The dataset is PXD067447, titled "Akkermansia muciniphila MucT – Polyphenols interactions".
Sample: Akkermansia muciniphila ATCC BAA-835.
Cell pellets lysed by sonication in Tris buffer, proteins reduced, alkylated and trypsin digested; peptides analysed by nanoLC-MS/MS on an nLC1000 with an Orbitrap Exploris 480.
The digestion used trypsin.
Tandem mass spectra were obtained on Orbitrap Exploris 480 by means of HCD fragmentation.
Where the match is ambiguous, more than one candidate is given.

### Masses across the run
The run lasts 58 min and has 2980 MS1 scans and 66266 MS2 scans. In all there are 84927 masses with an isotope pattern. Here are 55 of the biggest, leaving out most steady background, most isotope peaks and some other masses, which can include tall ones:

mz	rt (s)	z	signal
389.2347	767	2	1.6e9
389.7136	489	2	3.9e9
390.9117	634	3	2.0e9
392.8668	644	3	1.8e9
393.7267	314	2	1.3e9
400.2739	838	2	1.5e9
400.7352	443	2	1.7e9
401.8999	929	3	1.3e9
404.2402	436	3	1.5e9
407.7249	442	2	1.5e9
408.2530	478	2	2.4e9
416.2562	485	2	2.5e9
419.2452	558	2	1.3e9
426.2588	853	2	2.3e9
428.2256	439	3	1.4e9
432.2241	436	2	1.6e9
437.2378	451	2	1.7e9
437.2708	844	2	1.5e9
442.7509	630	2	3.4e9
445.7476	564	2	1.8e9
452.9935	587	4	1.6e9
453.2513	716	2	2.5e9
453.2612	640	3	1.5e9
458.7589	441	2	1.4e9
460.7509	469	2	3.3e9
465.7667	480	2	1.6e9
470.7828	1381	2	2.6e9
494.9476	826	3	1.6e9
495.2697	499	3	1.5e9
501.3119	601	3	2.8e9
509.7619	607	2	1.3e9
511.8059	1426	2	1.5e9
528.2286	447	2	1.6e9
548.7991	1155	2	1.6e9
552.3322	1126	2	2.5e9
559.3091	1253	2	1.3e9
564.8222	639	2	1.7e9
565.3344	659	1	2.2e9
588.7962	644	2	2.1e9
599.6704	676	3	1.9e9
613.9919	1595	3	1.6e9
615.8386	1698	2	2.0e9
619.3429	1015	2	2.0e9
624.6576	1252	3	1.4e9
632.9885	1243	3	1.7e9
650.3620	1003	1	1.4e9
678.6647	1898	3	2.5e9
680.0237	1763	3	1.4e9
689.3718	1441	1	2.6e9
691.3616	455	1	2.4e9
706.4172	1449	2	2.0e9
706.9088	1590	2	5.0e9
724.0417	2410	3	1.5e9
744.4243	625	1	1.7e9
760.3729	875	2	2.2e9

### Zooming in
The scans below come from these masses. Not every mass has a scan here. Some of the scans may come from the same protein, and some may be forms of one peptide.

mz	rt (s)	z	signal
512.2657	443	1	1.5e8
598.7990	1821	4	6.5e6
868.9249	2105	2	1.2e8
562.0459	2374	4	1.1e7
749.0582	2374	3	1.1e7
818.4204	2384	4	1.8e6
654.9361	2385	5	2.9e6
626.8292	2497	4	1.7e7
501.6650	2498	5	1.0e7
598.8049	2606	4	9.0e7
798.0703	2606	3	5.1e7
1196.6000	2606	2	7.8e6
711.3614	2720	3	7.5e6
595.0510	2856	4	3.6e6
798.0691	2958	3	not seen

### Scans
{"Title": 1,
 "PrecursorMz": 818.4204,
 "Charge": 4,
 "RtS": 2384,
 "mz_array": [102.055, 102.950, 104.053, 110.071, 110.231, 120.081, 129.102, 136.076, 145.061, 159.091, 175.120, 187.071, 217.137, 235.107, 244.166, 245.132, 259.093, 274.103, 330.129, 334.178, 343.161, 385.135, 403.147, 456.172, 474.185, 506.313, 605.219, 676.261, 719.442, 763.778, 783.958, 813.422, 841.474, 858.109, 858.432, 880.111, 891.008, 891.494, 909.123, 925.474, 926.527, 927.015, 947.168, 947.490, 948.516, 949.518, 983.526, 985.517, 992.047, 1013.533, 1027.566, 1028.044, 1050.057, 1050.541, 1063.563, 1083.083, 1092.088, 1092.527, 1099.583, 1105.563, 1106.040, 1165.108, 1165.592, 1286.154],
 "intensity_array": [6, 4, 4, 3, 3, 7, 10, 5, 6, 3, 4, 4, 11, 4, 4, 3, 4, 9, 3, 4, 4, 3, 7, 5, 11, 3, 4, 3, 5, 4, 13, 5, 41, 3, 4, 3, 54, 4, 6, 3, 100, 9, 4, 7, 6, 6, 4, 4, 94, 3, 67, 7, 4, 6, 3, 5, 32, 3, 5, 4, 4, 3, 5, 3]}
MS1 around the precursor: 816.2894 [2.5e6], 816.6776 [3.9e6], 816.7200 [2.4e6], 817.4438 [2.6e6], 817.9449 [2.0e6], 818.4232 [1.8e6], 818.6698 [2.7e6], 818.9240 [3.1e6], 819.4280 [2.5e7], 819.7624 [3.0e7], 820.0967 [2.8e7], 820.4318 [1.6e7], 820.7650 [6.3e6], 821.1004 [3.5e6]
Match: MINDLINQMVEAGVHLGHQTRKWHPSMK, 60%
Interpreted peaks: 217.137 a2; 129.102 y1-H2O; 102.055 E immonium; 1099.583 y19++; 104.053 M immonium; 1050.057 y18++; 985.517 y17++; 1165.108 y20++; 110.071 H immonium; 159.091 W immonium; 1092.527 b20-H2O++; 245.132 b2; 1286.154 y22++

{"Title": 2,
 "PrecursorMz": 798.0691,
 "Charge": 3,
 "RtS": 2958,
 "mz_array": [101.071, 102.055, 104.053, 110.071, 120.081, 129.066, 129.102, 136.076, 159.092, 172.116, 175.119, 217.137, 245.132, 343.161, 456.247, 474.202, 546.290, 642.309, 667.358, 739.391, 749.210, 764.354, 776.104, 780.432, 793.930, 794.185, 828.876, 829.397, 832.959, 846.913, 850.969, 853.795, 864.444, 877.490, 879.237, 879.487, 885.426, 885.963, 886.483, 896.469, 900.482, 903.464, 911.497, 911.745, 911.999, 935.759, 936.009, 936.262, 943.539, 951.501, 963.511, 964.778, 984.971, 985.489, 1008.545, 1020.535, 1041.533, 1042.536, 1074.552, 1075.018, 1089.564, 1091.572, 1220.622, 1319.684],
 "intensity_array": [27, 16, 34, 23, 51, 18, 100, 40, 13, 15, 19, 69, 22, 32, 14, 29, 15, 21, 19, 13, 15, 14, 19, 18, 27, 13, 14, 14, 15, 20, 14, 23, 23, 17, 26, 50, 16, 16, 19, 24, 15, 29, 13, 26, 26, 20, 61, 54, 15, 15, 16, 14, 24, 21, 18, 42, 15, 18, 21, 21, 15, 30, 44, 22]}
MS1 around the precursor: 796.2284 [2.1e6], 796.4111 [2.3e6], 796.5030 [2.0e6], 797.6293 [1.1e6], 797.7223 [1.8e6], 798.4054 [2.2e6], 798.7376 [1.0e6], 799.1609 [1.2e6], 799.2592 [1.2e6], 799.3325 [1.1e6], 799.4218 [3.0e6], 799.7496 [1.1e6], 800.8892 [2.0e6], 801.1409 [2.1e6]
Match: MINDLINQMVEAGVH[Oxidation]LGHQTR, 50% / MINDLINQMVEAGVHLGH[Oxidation]QTR, 50%
Too few site-determining ions to place the modification firmly.
Interpreted peaks (top candidate): 217.137 a2; 1220.622 y11; 1020.535 y9; 104.053 M immonium; 343.161 int IND; 1091.572 y10; 474.202 b4; 903.464 y16++; 101.071 Q immonium; 110.071 H immonium; 864.444 y7; 245.132 b2; 1319.684 y12; 846.913 y15++; 175.119 y1; 963.511 y8; 102.055 E immonium; 546.290 y10++; 456.247 int INDL

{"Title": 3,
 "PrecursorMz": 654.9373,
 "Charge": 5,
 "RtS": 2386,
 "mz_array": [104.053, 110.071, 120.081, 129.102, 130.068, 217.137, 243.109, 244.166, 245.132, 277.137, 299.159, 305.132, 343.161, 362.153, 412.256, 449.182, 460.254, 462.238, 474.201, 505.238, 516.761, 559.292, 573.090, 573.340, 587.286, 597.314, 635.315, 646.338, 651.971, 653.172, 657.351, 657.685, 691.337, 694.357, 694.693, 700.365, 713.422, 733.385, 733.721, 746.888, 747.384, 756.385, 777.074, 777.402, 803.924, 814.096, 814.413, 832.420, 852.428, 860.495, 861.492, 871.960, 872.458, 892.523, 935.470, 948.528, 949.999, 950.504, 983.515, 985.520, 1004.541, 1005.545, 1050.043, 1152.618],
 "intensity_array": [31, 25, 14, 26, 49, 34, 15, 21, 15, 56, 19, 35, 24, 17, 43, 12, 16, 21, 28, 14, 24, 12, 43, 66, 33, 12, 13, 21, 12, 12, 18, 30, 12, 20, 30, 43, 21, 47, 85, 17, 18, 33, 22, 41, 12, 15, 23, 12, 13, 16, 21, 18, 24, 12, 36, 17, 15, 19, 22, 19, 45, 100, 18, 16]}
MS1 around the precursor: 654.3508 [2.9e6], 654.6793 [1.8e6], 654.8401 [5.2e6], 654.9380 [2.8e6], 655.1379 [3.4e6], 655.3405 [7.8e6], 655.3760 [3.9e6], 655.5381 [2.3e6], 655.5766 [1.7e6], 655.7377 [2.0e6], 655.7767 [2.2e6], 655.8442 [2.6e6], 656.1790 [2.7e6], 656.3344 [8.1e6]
Match: MINDLINQMVEAGVHLGHQTRKWHPSMK, 90%
Interpreted peaks: 733.721 y19+++ M+1; 733.385 y19+++; 700.365 b6; 777.402 y20+++ M+1; 217.137 a2; 587.286 b5; 104.053 M immonium; 657.685 y17+++ M+1; 474.201 b4; 129.102 y1-H2O; 110.071 H immonium; 872.458 y14++ M+1; 343.161 int IND; 814.413 b7; 777.074 y20+++; 462.238 y4; 985.520 y17++; 950.504 y16++ M+1; 657.351 y17+++; 1050.043 y18++; 747.384 y12++ M+1; 871.960 y14++; 746.888 y12++; 1152.618 y9-H2O; 245.132 b2; 949.999 y16++; 559.292 a5

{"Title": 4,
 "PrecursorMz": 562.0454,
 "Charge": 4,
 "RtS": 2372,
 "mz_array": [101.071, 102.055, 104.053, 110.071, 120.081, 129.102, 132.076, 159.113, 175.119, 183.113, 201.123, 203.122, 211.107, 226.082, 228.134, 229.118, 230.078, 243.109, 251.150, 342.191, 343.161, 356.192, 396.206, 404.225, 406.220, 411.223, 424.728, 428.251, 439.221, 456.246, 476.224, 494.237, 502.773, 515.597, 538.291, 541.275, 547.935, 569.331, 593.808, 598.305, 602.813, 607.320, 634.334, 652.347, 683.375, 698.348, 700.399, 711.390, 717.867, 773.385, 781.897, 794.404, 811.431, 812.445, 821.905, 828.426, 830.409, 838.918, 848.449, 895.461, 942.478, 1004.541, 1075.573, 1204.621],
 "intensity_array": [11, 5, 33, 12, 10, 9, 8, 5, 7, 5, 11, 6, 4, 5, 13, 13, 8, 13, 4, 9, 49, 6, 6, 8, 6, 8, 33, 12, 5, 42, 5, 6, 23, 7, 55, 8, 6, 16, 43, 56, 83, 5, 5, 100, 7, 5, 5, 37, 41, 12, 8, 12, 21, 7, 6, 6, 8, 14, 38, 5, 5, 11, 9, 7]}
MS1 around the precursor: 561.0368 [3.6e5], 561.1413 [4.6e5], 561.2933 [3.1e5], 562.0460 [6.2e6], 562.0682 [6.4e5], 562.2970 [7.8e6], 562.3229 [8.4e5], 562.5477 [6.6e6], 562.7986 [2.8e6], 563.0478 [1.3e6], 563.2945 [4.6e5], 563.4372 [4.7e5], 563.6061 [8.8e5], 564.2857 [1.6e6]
Match: INDLINQMVEAGVHLGHQTR, 99%
Interpreted peaks: 652.347 y12++; 602.813 y11++; 598.305 y5; 538.291 y10++; 343.161 b3; 593.808 y11-H2O++; 456.246 b4; 717.867 y13++; 848.449 y7; 711.390 y6; 424.728 y7++; 104.053 M immonium; 502.773 y9++; 811.431 b7; 569.331 b5; 838.918 y15++; 229.118 int DL; 228.134 b2; 243.109 int NQ; 110.071 H immonium; 428.251 a4; 794.404 b7-NH3; 773.385 y14-NH3++; 101.071 Q immonium; 1004.541 y9; 201.123 int DL-CO; 1075.573 y10; 230.078 int ND; 781.897 y14++; 830.409 y15-NH3++; 404.225 y3; 1204.621 y11; 683.375 b6; 175.119 y1; 356.192 int INQ; 942.478 b8; 102.055 E immonium; 895.461 y16++; 439.221 b4-NH3; 251.150 int HL; 211.107 b2-NH3

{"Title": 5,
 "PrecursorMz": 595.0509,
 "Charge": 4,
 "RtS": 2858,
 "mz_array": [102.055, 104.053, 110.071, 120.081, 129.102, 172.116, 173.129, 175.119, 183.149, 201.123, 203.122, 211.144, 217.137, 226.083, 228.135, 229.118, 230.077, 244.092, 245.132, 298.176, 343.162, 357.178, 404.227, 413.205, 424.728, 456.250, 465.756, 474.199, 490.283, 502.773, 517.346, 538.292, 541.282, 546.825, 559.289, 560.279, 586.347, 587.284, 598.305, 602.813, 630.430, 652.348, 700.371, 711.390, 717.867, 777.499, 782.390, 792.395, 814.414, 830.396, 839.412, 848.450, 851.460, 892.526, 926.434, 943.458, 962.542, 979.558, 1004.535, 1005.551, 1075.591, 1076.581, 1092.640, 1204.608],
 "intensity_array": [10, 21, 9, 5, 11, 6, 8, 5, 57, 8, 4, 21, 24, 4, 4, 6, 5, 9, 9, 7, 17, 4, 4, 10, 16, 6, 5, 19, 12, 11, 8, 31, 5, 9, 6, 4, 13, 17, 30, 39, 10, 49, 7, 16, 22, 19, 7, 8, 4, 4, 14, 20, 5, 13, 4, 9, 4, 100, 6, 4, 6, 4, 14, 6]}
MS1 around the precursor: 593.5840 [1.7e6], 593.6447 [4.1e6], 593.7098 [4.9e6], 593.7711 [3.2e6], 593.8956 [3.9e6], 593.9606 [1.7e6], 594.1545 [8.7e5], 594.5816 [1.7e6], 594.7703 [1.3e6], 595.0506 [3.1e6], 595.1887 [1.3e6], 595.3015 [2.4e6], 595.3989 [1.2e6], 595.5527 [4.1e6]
Compared with scan 4, this peptide measures about 132.02 Da heavier. The peaks in common include scan 4's y7++, y9, y9++, y10++, y11, y11++, y12++ and y13++. Shifted by that mass: that scan's b7 to 943.458 (b8 here).
Match: MINDLINQ[Deamidated]MVEAGVHLGHQTR, 95%
Interpreted peaks: 652.348 y12++; 602.813 y11++; 538.292 y10++; 598.305 y5; 217.137 a2; 717.867 y13++; 104.053 M immonium; 848.450 y7; 474.199 b4; 343.162 int IND; 587.284 b5; 711.390 y6; 424.728 y7++; 839.412 y15++; 502.773 y9++; 102.055 E immonium; 110.071 H immonium; 943.458 b8; 245.132 b2; 244.092 int NQ[Deamidated]; 201.123 int DL-CO; 700.371 b6; 782.390 y14++; 1004.535 y9; 559.289 a5; 1204.608 y11; 229.118 int DL; 230.077 int ND; 541.282 y4; 175.119 y1; 926.434 b8-NH3; 357.178 int INQ[Deamidated]; 814.414 b7; 228.135 int IN; 404.227 y3

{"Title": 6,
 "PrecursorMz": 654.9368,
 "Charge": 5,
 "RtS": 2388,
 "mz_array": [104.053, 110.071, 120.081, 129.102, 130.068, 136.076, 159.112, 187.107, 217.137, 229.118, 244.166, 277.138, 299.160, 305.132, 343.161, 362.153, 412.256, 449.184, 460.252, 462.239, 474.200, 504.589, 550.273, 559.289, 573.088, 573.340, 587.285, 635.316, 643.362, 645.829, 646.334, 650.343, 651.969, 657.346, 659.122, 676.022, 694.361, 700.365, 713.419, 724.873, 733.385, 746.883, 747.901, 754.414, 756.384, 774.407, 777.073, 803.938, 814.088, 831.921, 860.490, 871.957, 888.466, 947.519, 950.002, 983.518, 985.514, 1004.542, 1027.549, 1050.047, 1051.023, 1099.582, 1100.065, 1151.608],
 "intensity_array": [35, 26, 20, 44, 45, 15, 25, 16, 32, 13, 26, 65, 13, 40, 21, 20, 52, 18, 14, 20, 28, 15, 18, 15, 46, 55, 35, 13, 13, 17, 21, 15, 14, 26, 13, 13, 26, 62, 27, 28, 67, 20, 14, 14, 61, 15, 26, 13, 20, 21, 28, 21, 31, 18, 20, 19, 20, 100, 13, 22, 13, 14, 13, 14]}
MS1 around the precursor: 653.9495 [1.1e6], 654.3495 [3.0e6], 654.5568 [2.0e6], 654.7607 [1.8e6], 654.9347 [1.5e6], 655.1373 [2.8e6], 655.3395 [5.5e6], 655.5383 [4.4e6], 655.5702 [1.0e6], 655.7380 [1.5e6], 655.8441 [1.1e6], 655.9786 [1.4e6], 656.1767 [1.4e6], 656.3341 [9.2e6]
The same precursor as scan 3 and at about the same time. Shared peaks include that scan's y12++, y14++, y16++, y17++, y17+++, y18++, y19+++ and y20+++.
Match: MINDLINQMVEAGVHLGHQTRKWHPSMK, 90%
Interpreted peaks: 733.385 y19+++; 700.365 b6; 129.102 y1-H2O; 104.053 M immonium; 587.285 b5; 217.137 a2; 474.200 b4; 657.346 y17+++; 777.073 y20+++; 110.071 H immonium; 1050.047 y18++; 871.957 y14++; 343.161 int IND; 985.514 y17++; 950.002 y16++; 462.239 y4; 746.883 y12++; 559.289 a5; 1099.582 y19++; 1051.023 b19++

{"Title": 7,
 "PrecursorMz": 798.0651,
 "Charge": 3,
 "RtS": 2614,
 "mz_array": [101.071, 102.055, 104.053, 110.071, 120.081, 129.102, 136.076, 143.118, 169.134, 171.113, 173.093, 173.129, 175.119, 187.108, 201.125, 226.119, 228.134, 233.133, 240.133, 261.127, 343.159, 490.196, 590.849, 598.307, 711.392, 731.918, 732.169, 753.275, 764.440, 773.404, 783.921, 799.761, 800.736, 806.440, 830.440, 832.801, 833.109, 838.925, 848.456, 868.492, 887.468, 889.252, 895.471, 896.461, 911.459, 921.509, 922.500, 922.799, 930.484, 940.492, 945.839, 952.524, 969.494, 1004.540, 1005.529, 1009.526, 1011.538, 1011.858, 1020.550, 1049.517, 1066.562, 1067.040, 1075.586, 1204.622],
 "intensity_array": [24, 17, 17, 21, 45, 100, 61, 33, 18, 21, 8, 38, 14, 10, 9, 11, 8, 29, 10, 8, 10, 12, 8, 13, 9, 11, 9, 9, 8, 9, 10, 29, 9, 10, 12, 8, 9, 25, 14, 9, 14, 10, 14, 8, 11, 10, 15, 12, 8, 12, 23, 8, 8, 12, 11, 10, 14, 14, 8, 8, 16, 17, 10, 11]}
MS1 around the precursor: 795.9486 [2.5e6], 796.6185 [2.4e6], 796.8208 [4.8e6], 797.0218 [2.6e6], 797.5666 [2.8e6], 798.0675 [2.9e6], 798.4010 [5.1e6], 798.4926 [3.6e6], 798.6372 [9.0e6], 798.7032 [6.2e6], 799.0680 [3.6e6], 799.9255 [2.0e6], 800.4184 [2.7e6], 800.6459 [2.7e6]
Compared with scan 5, this peptide measures about 15.00 Da heavier. Recurring here: scan 5's y1, y5, y6, y7, y9 and y11.
Match: M[Oxidation]INDLINQMVEAGVHLGHQTR, 99%
Interpreted peaks: 233.133 a2; 838.925 y15++; 101.071 Q immonium; 110.071 H immonium; 104.053 M immonium; 102.055 E immonium; 848.456 y7; 895.471 y16++; 175.119 y1; 598.307 y5; 1004.540 y9; 490.196 b4; 830.440 y7-H2O; 1204.622 y11; 1075.586 y10; 1009.526 y18++; 711.392 y6; 261.127 b2; 228.134 int AGV; 930.484 y8-NH3

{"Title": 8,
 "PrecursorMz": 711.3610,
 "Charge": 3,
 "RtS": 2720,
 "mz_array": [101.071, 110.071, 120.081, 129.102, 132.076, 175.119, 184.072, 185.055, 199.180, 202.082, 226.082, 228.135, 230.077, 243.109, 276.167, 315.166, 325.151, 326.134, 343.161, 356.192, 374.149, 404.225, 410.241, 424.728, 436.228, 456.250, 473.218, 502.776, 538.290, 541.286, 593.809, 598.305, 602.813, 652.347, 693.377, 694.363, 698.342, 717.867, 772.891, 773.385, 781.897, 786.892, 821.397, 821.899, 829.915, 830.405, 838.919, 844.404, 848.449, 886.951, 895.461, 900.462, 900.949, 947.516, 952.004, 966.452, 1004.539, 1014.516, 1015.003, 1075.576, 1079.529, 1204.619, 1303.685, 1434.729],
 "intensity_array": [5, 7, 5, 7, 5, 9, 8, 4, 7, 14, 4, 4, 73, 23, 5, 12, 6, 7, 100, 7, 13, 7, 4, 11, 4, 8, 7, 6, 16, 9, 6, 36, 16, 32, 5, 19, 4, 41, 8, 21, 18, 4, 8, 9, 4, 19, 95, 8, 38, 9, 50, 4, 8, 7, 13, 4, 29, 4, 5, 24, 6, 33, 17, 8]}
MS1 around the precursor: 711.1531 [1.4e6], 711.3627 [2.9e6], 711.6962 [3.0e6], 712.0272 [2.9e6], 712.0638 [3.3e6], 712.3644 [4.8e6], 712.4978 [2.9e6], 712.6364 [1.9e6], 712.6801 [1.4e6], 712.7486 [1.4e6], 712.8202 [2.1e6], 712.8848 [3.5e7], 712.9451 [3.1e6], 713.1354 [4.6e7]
Against scan 4, this peptide measures about 113.09 Da lighter. The peaks in common include scan 4's y10++, y11, y11++, y12++, y13++, y14++, y15++ and y16++. Shifted by that mass: scan 4's b3 to 230.077 (b2 here), b4 to 343.161 (b3 here), b5 to 456.250 (b4 here), b7 to 698.342 (b6 here).
Match: NDLINQMVEAGVHLGHQTR, 99%
Interpreted peaks: 343.161 b3; 838.919 y15++; 230.077 b2; 895.461 y16++; 717.867 y13++; 848.449 y7; 598.305 y5; 1204.619 y11; 652.347 y12++; 1004.539 y9; 1075.576 y10; 243.109 int NQ; 773.385 y14-NH3++; 830.405 y15-NH3++; 694.363 y6-NH3; 781.897 y14++; 1303.685 y12; 538.290 y10++; 602.813 y11++; 202.082 a2; 374.149 int NQM; 952.004 y17++; 315.166 a3; 424.728 y7++; 175.119 y1; 541.286 y4; 886.951 y16-NH3++; 456.250 b4; 772.891 y14-H2O++; 1434.729 y13; 473.218 int NQMV; 356.192 int INQ; 404.225 y3; 947.516 y8; 326.134 b3-NH3; 110.071 H immonium; 325.151 b3-H2O; 593.809 y11-H2O++; 502.776 y9++; 101.071 Q immonium; 693.377 y6-H2O; 276.167 y2; 829.915 y15-H2O++; 228.135 int IN; 436.228 int LGHQ; 698.342 b6

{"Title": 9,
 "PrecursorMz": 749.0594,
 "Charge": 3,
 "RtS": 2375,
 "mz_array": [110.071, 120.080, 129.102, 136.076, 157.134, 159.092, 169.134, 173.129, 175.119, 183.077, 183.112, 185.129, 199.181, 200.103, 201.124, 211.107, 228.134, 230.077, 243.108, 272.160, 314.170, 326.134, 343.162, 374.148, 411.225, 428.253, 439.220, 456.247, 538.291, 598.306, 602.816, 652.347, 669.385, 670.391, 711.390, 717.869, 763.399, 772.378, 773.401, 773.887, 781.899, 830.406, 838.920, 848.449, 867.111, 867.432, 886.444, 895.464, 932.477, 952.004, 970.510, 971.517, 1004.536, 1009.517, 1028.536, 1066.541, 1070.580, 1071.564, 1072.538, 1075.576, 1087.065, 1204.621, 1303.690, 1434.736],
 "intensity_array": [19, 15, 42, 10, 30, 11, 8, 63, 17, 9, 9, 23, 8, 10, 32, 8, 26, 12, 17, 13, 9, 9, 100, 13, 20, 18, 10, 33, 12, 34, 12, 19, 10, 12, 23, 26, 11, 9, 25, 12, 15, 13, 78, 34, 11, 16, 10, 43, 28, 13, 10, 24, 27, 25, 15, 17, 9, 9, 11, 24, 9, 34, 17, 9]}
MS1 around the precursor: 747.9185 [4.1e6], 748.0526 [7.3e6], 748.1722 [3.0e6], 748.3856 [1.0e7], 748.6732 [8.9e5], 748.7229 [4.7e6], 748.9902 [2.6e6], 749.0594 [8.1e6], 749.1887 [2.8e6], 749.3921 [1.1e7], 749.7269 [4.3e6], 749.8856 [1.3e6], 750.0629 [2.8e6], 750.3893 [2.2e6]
The same neutral mass as scan 4, in a different charge state and at about the same time. Recurring here: that scan's y10++, y11, y11++, y12++, y13++, y14++, y15++ and y16++.
Match: INDLINQMVEAGVHLGHQTR, 99%
Interpreted peaks: 343.162 b3; 838.920 y15++; 895.464 y16++; 1204.621 y11; 848.449 y7; 598.306 y5; 456.247 b4; 1004.536 y9; 228.134 b2; 717.869 y13++; 1009.517 y18++; 1075.576 y10; 711.390 y6; 652.347 y12++; 110.071 H immonium; 428.253 a4; 1303.690 y12; 1066.541 y19++; 175.119 y1; 243.108 int NQ; 781.899 y14++; 830.406 y15-NH3++; 952.004 y17++; 374.148 int NQM; 538.291 y10++; 230.077 int ND; 602.816 y11++; 439.220 b4-NH3; 1434.736 y13; 326.134 b3-NH3; 211.107 b2-NH3

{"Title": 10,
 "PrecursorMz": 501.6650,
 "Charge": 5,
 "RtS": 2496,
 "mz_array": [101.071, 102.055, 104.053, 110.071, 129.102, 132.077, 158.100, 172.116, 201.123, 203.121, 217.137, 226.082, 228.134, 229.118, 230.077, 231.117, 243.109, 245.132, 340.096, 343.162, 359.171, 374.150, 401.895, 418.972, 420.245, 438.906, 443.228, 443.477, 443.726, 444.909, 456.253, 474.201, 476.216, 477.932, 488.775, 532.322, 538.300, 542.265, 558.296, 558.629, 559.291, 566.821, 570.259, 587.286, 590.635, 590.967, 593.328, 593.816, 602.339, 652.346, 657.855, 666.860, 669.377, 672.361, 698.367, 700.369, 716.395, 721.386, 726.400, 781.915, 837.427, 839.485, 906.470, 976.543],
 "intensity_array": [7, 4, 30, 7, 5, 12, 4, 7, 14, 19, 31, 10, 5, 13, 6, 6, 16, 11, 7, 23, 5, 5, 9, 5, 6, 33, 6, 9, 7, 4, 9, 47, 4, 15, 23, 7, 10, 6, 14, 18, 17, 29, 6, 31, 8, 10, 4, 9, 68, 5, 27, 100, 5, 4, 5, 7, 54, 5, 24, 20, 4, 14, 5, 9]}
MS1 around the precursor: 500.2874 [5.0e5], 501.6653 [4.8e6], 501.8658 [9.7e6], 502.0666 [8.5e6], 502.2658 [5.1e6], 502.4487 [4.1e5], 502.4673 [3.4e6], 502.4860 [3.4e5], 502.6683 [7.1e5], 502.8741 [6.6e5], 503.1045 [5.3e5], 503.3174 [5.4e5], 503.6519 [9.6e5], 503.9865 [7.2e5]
Against scan 6, the neutral mass is about 766.36 Da lighter. Shared peaks include that scan's b4, b5 and b6. Moved by the same mass, divided by the ion's charge: that scan's y14++ to 488.775 (y8++ here), y16++ to 566.821 (y10++ here), y17++ to 602.339 (y11++ here), y17+++ to 401.895 (y11+++ here), y18++ to 666.860 (y12++ here).
Match: MINDLINQMVEAGVHLGHQTRK, 99%
Interpreted peaks: 666.860 y12++; 602.339 y11++; 716.395 y13++; 474.201 b4; 217.137 a2; 587.286 b5; 104.053 M immonium; 566.821 y10++; 657.855 y12-H2O++; 726.400 y6; 488.775 y8++; 343.162 int IND; 781.915 y14++; 203.121 int MV-CO; 559.291 a5; 243.109 int NQ; 477.932 y13+++; 201.123 int DL-CO; 839.485 y7; 229.118 int DL; 245.132 b2; 401.895 y11+++; 976.543 y8; 532.322 y4; 110.071 H immonium; 101.071 Q immonium; 700.369 b6; 231.117 int MV; 570.259 b5-NH3; 230.077 int ND; 420.245 y7++; 652.346 y5-NH3; 228.134 int IN; 669.377 y5; 374.150 int NQM; 129.102 y1-H2O; 359.171 b3; 102.055 E immonium; 444.909 y12+++; 593.328 y11-H2O++; 837.427 y15-NH3++

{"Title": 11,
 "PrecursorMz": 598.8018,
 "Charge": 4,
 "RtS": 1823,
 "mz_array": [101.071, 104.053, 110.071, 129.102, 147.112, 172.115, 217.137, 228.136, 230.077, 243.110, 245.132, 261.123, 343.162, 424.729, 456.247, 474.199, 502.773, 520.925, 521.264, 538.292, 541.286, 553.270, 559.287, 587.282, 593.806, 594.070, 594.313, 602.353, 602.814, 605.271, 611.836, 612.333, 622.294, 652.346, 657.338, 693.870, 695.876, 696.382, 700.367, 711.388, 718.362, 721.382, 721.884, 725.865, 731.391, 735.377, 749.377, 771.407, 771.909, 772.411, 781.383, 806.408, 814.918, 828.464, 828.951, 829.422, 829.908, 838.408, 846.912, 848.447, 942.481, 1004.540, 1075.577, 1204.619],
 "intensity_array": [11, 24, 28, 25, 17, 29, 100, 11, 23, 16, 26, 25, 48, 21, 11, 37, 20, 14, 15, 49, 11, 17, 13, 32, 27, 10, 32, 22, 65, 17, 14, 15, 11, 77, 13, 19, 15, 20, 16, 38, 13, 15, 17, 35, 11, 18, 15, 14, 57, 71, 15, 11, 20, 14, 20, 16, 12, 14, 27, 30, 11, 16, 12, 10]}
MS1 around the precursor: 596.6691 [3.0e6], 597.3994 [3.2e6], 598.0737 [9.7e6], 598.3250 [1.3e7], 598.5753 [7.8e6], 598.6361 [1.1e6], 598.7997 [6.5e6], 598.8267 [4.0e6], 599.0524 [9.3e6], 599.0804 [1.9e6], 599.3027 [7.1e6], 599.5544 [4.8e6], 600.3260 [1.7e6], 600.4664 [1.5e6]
Same neutral mass as scan 7, at another charge, but 13 min earlier. A modification may sit on another residue here, which would move the fragments between the two sites. The peaks in common include that scan's y6, y7, y9, y10 and y11.
Match: MINDLINQM[Oxidation]VEAGVHLGHQTR, 99%
Interpreted peaks: 217.137 a2; 652.346 y12++; 602.814 y11++; 538.292 y10++; 343.162 int IND; 711.388 y6; 474.199 b4; 725.865 y13++; 587.282 b5; 594.313 y11-H2O++ M+1; 848.447 y7; 110.071 H immonium; 593.806 y11-H2O++; 846.912 y15++; 245.132 b2; 104.053 M immonium; 230.077 int ND; 424.729 y7++; 814.918 y15-CH4SO++; 502.773 y9++; 693.870 y13-CH4SO++; 700.367 b6; 1004.540 y9; 243.110 int NQ; 781.383 y14-NH3++; 838.408 y15-NH3++; 559.287 a5; 1075.577 y10; 456.247 int INDL; 541.286 y4; 228.136 int IN; 942.481 b8; 101.071 Q immonium; 1204.619 y11

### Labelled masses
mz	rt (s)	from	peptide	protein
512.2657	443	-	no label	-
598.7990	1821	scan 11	MINDLINQM[Oxidation]VEAGVHLGHQTR	rpsB
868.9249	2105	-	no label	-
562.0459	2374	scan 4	INDLINQMVEAGVHLGHQTR	rpsB
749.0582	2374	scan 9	INDLINQMVEAGVHLGHQTR	rpsB
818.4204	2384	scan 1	MINDLINQMVEAGVHLGHQTRKWHPSMK (uncertain)	rpsB, if the peptide is right
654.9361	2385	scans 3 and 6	MINDLINQMVEAGVHLGHQTRKWHPSMK	rpsB
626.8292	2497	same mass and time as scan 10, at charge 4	MINDLINQMVEAGVHLGHQTRK	rpsB
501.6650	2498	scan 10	MINDLINQMVEAGVHLGHQTRK	rpsB
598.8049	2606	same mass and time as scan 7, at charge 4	M[Oxidation]INDLINQMVEAGVHLGHQTR	rpsB
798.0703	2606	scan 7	M[Oxidation]INDLINQMVEAGVHLGHQTR	rpsB
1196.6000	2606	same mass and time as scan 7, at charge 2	M[Oxidation]INDLINQMVEAGVHLGHQTR	rpsB
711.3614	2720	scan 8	NDLINQMVEAGVHLGHQTR	rpsB
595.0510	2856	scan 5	MINDLINQ[Deamidated]MVEAGVHLGHQTR	rpsB
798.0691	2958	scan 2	MINDLINQMVEAGVH[Oxidation]LGHQTR (site uncertain)	rpsB

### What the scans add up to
- Scans 2, 3, 4, 5, 6, 7, 8, 9, 10 and 11: 5 peptides of Small ribosomal subunit protein uS2 (rpsB, B2UPX6). These scans cover residues 1-28 of its 231 residues. Scan 1 may belong here too.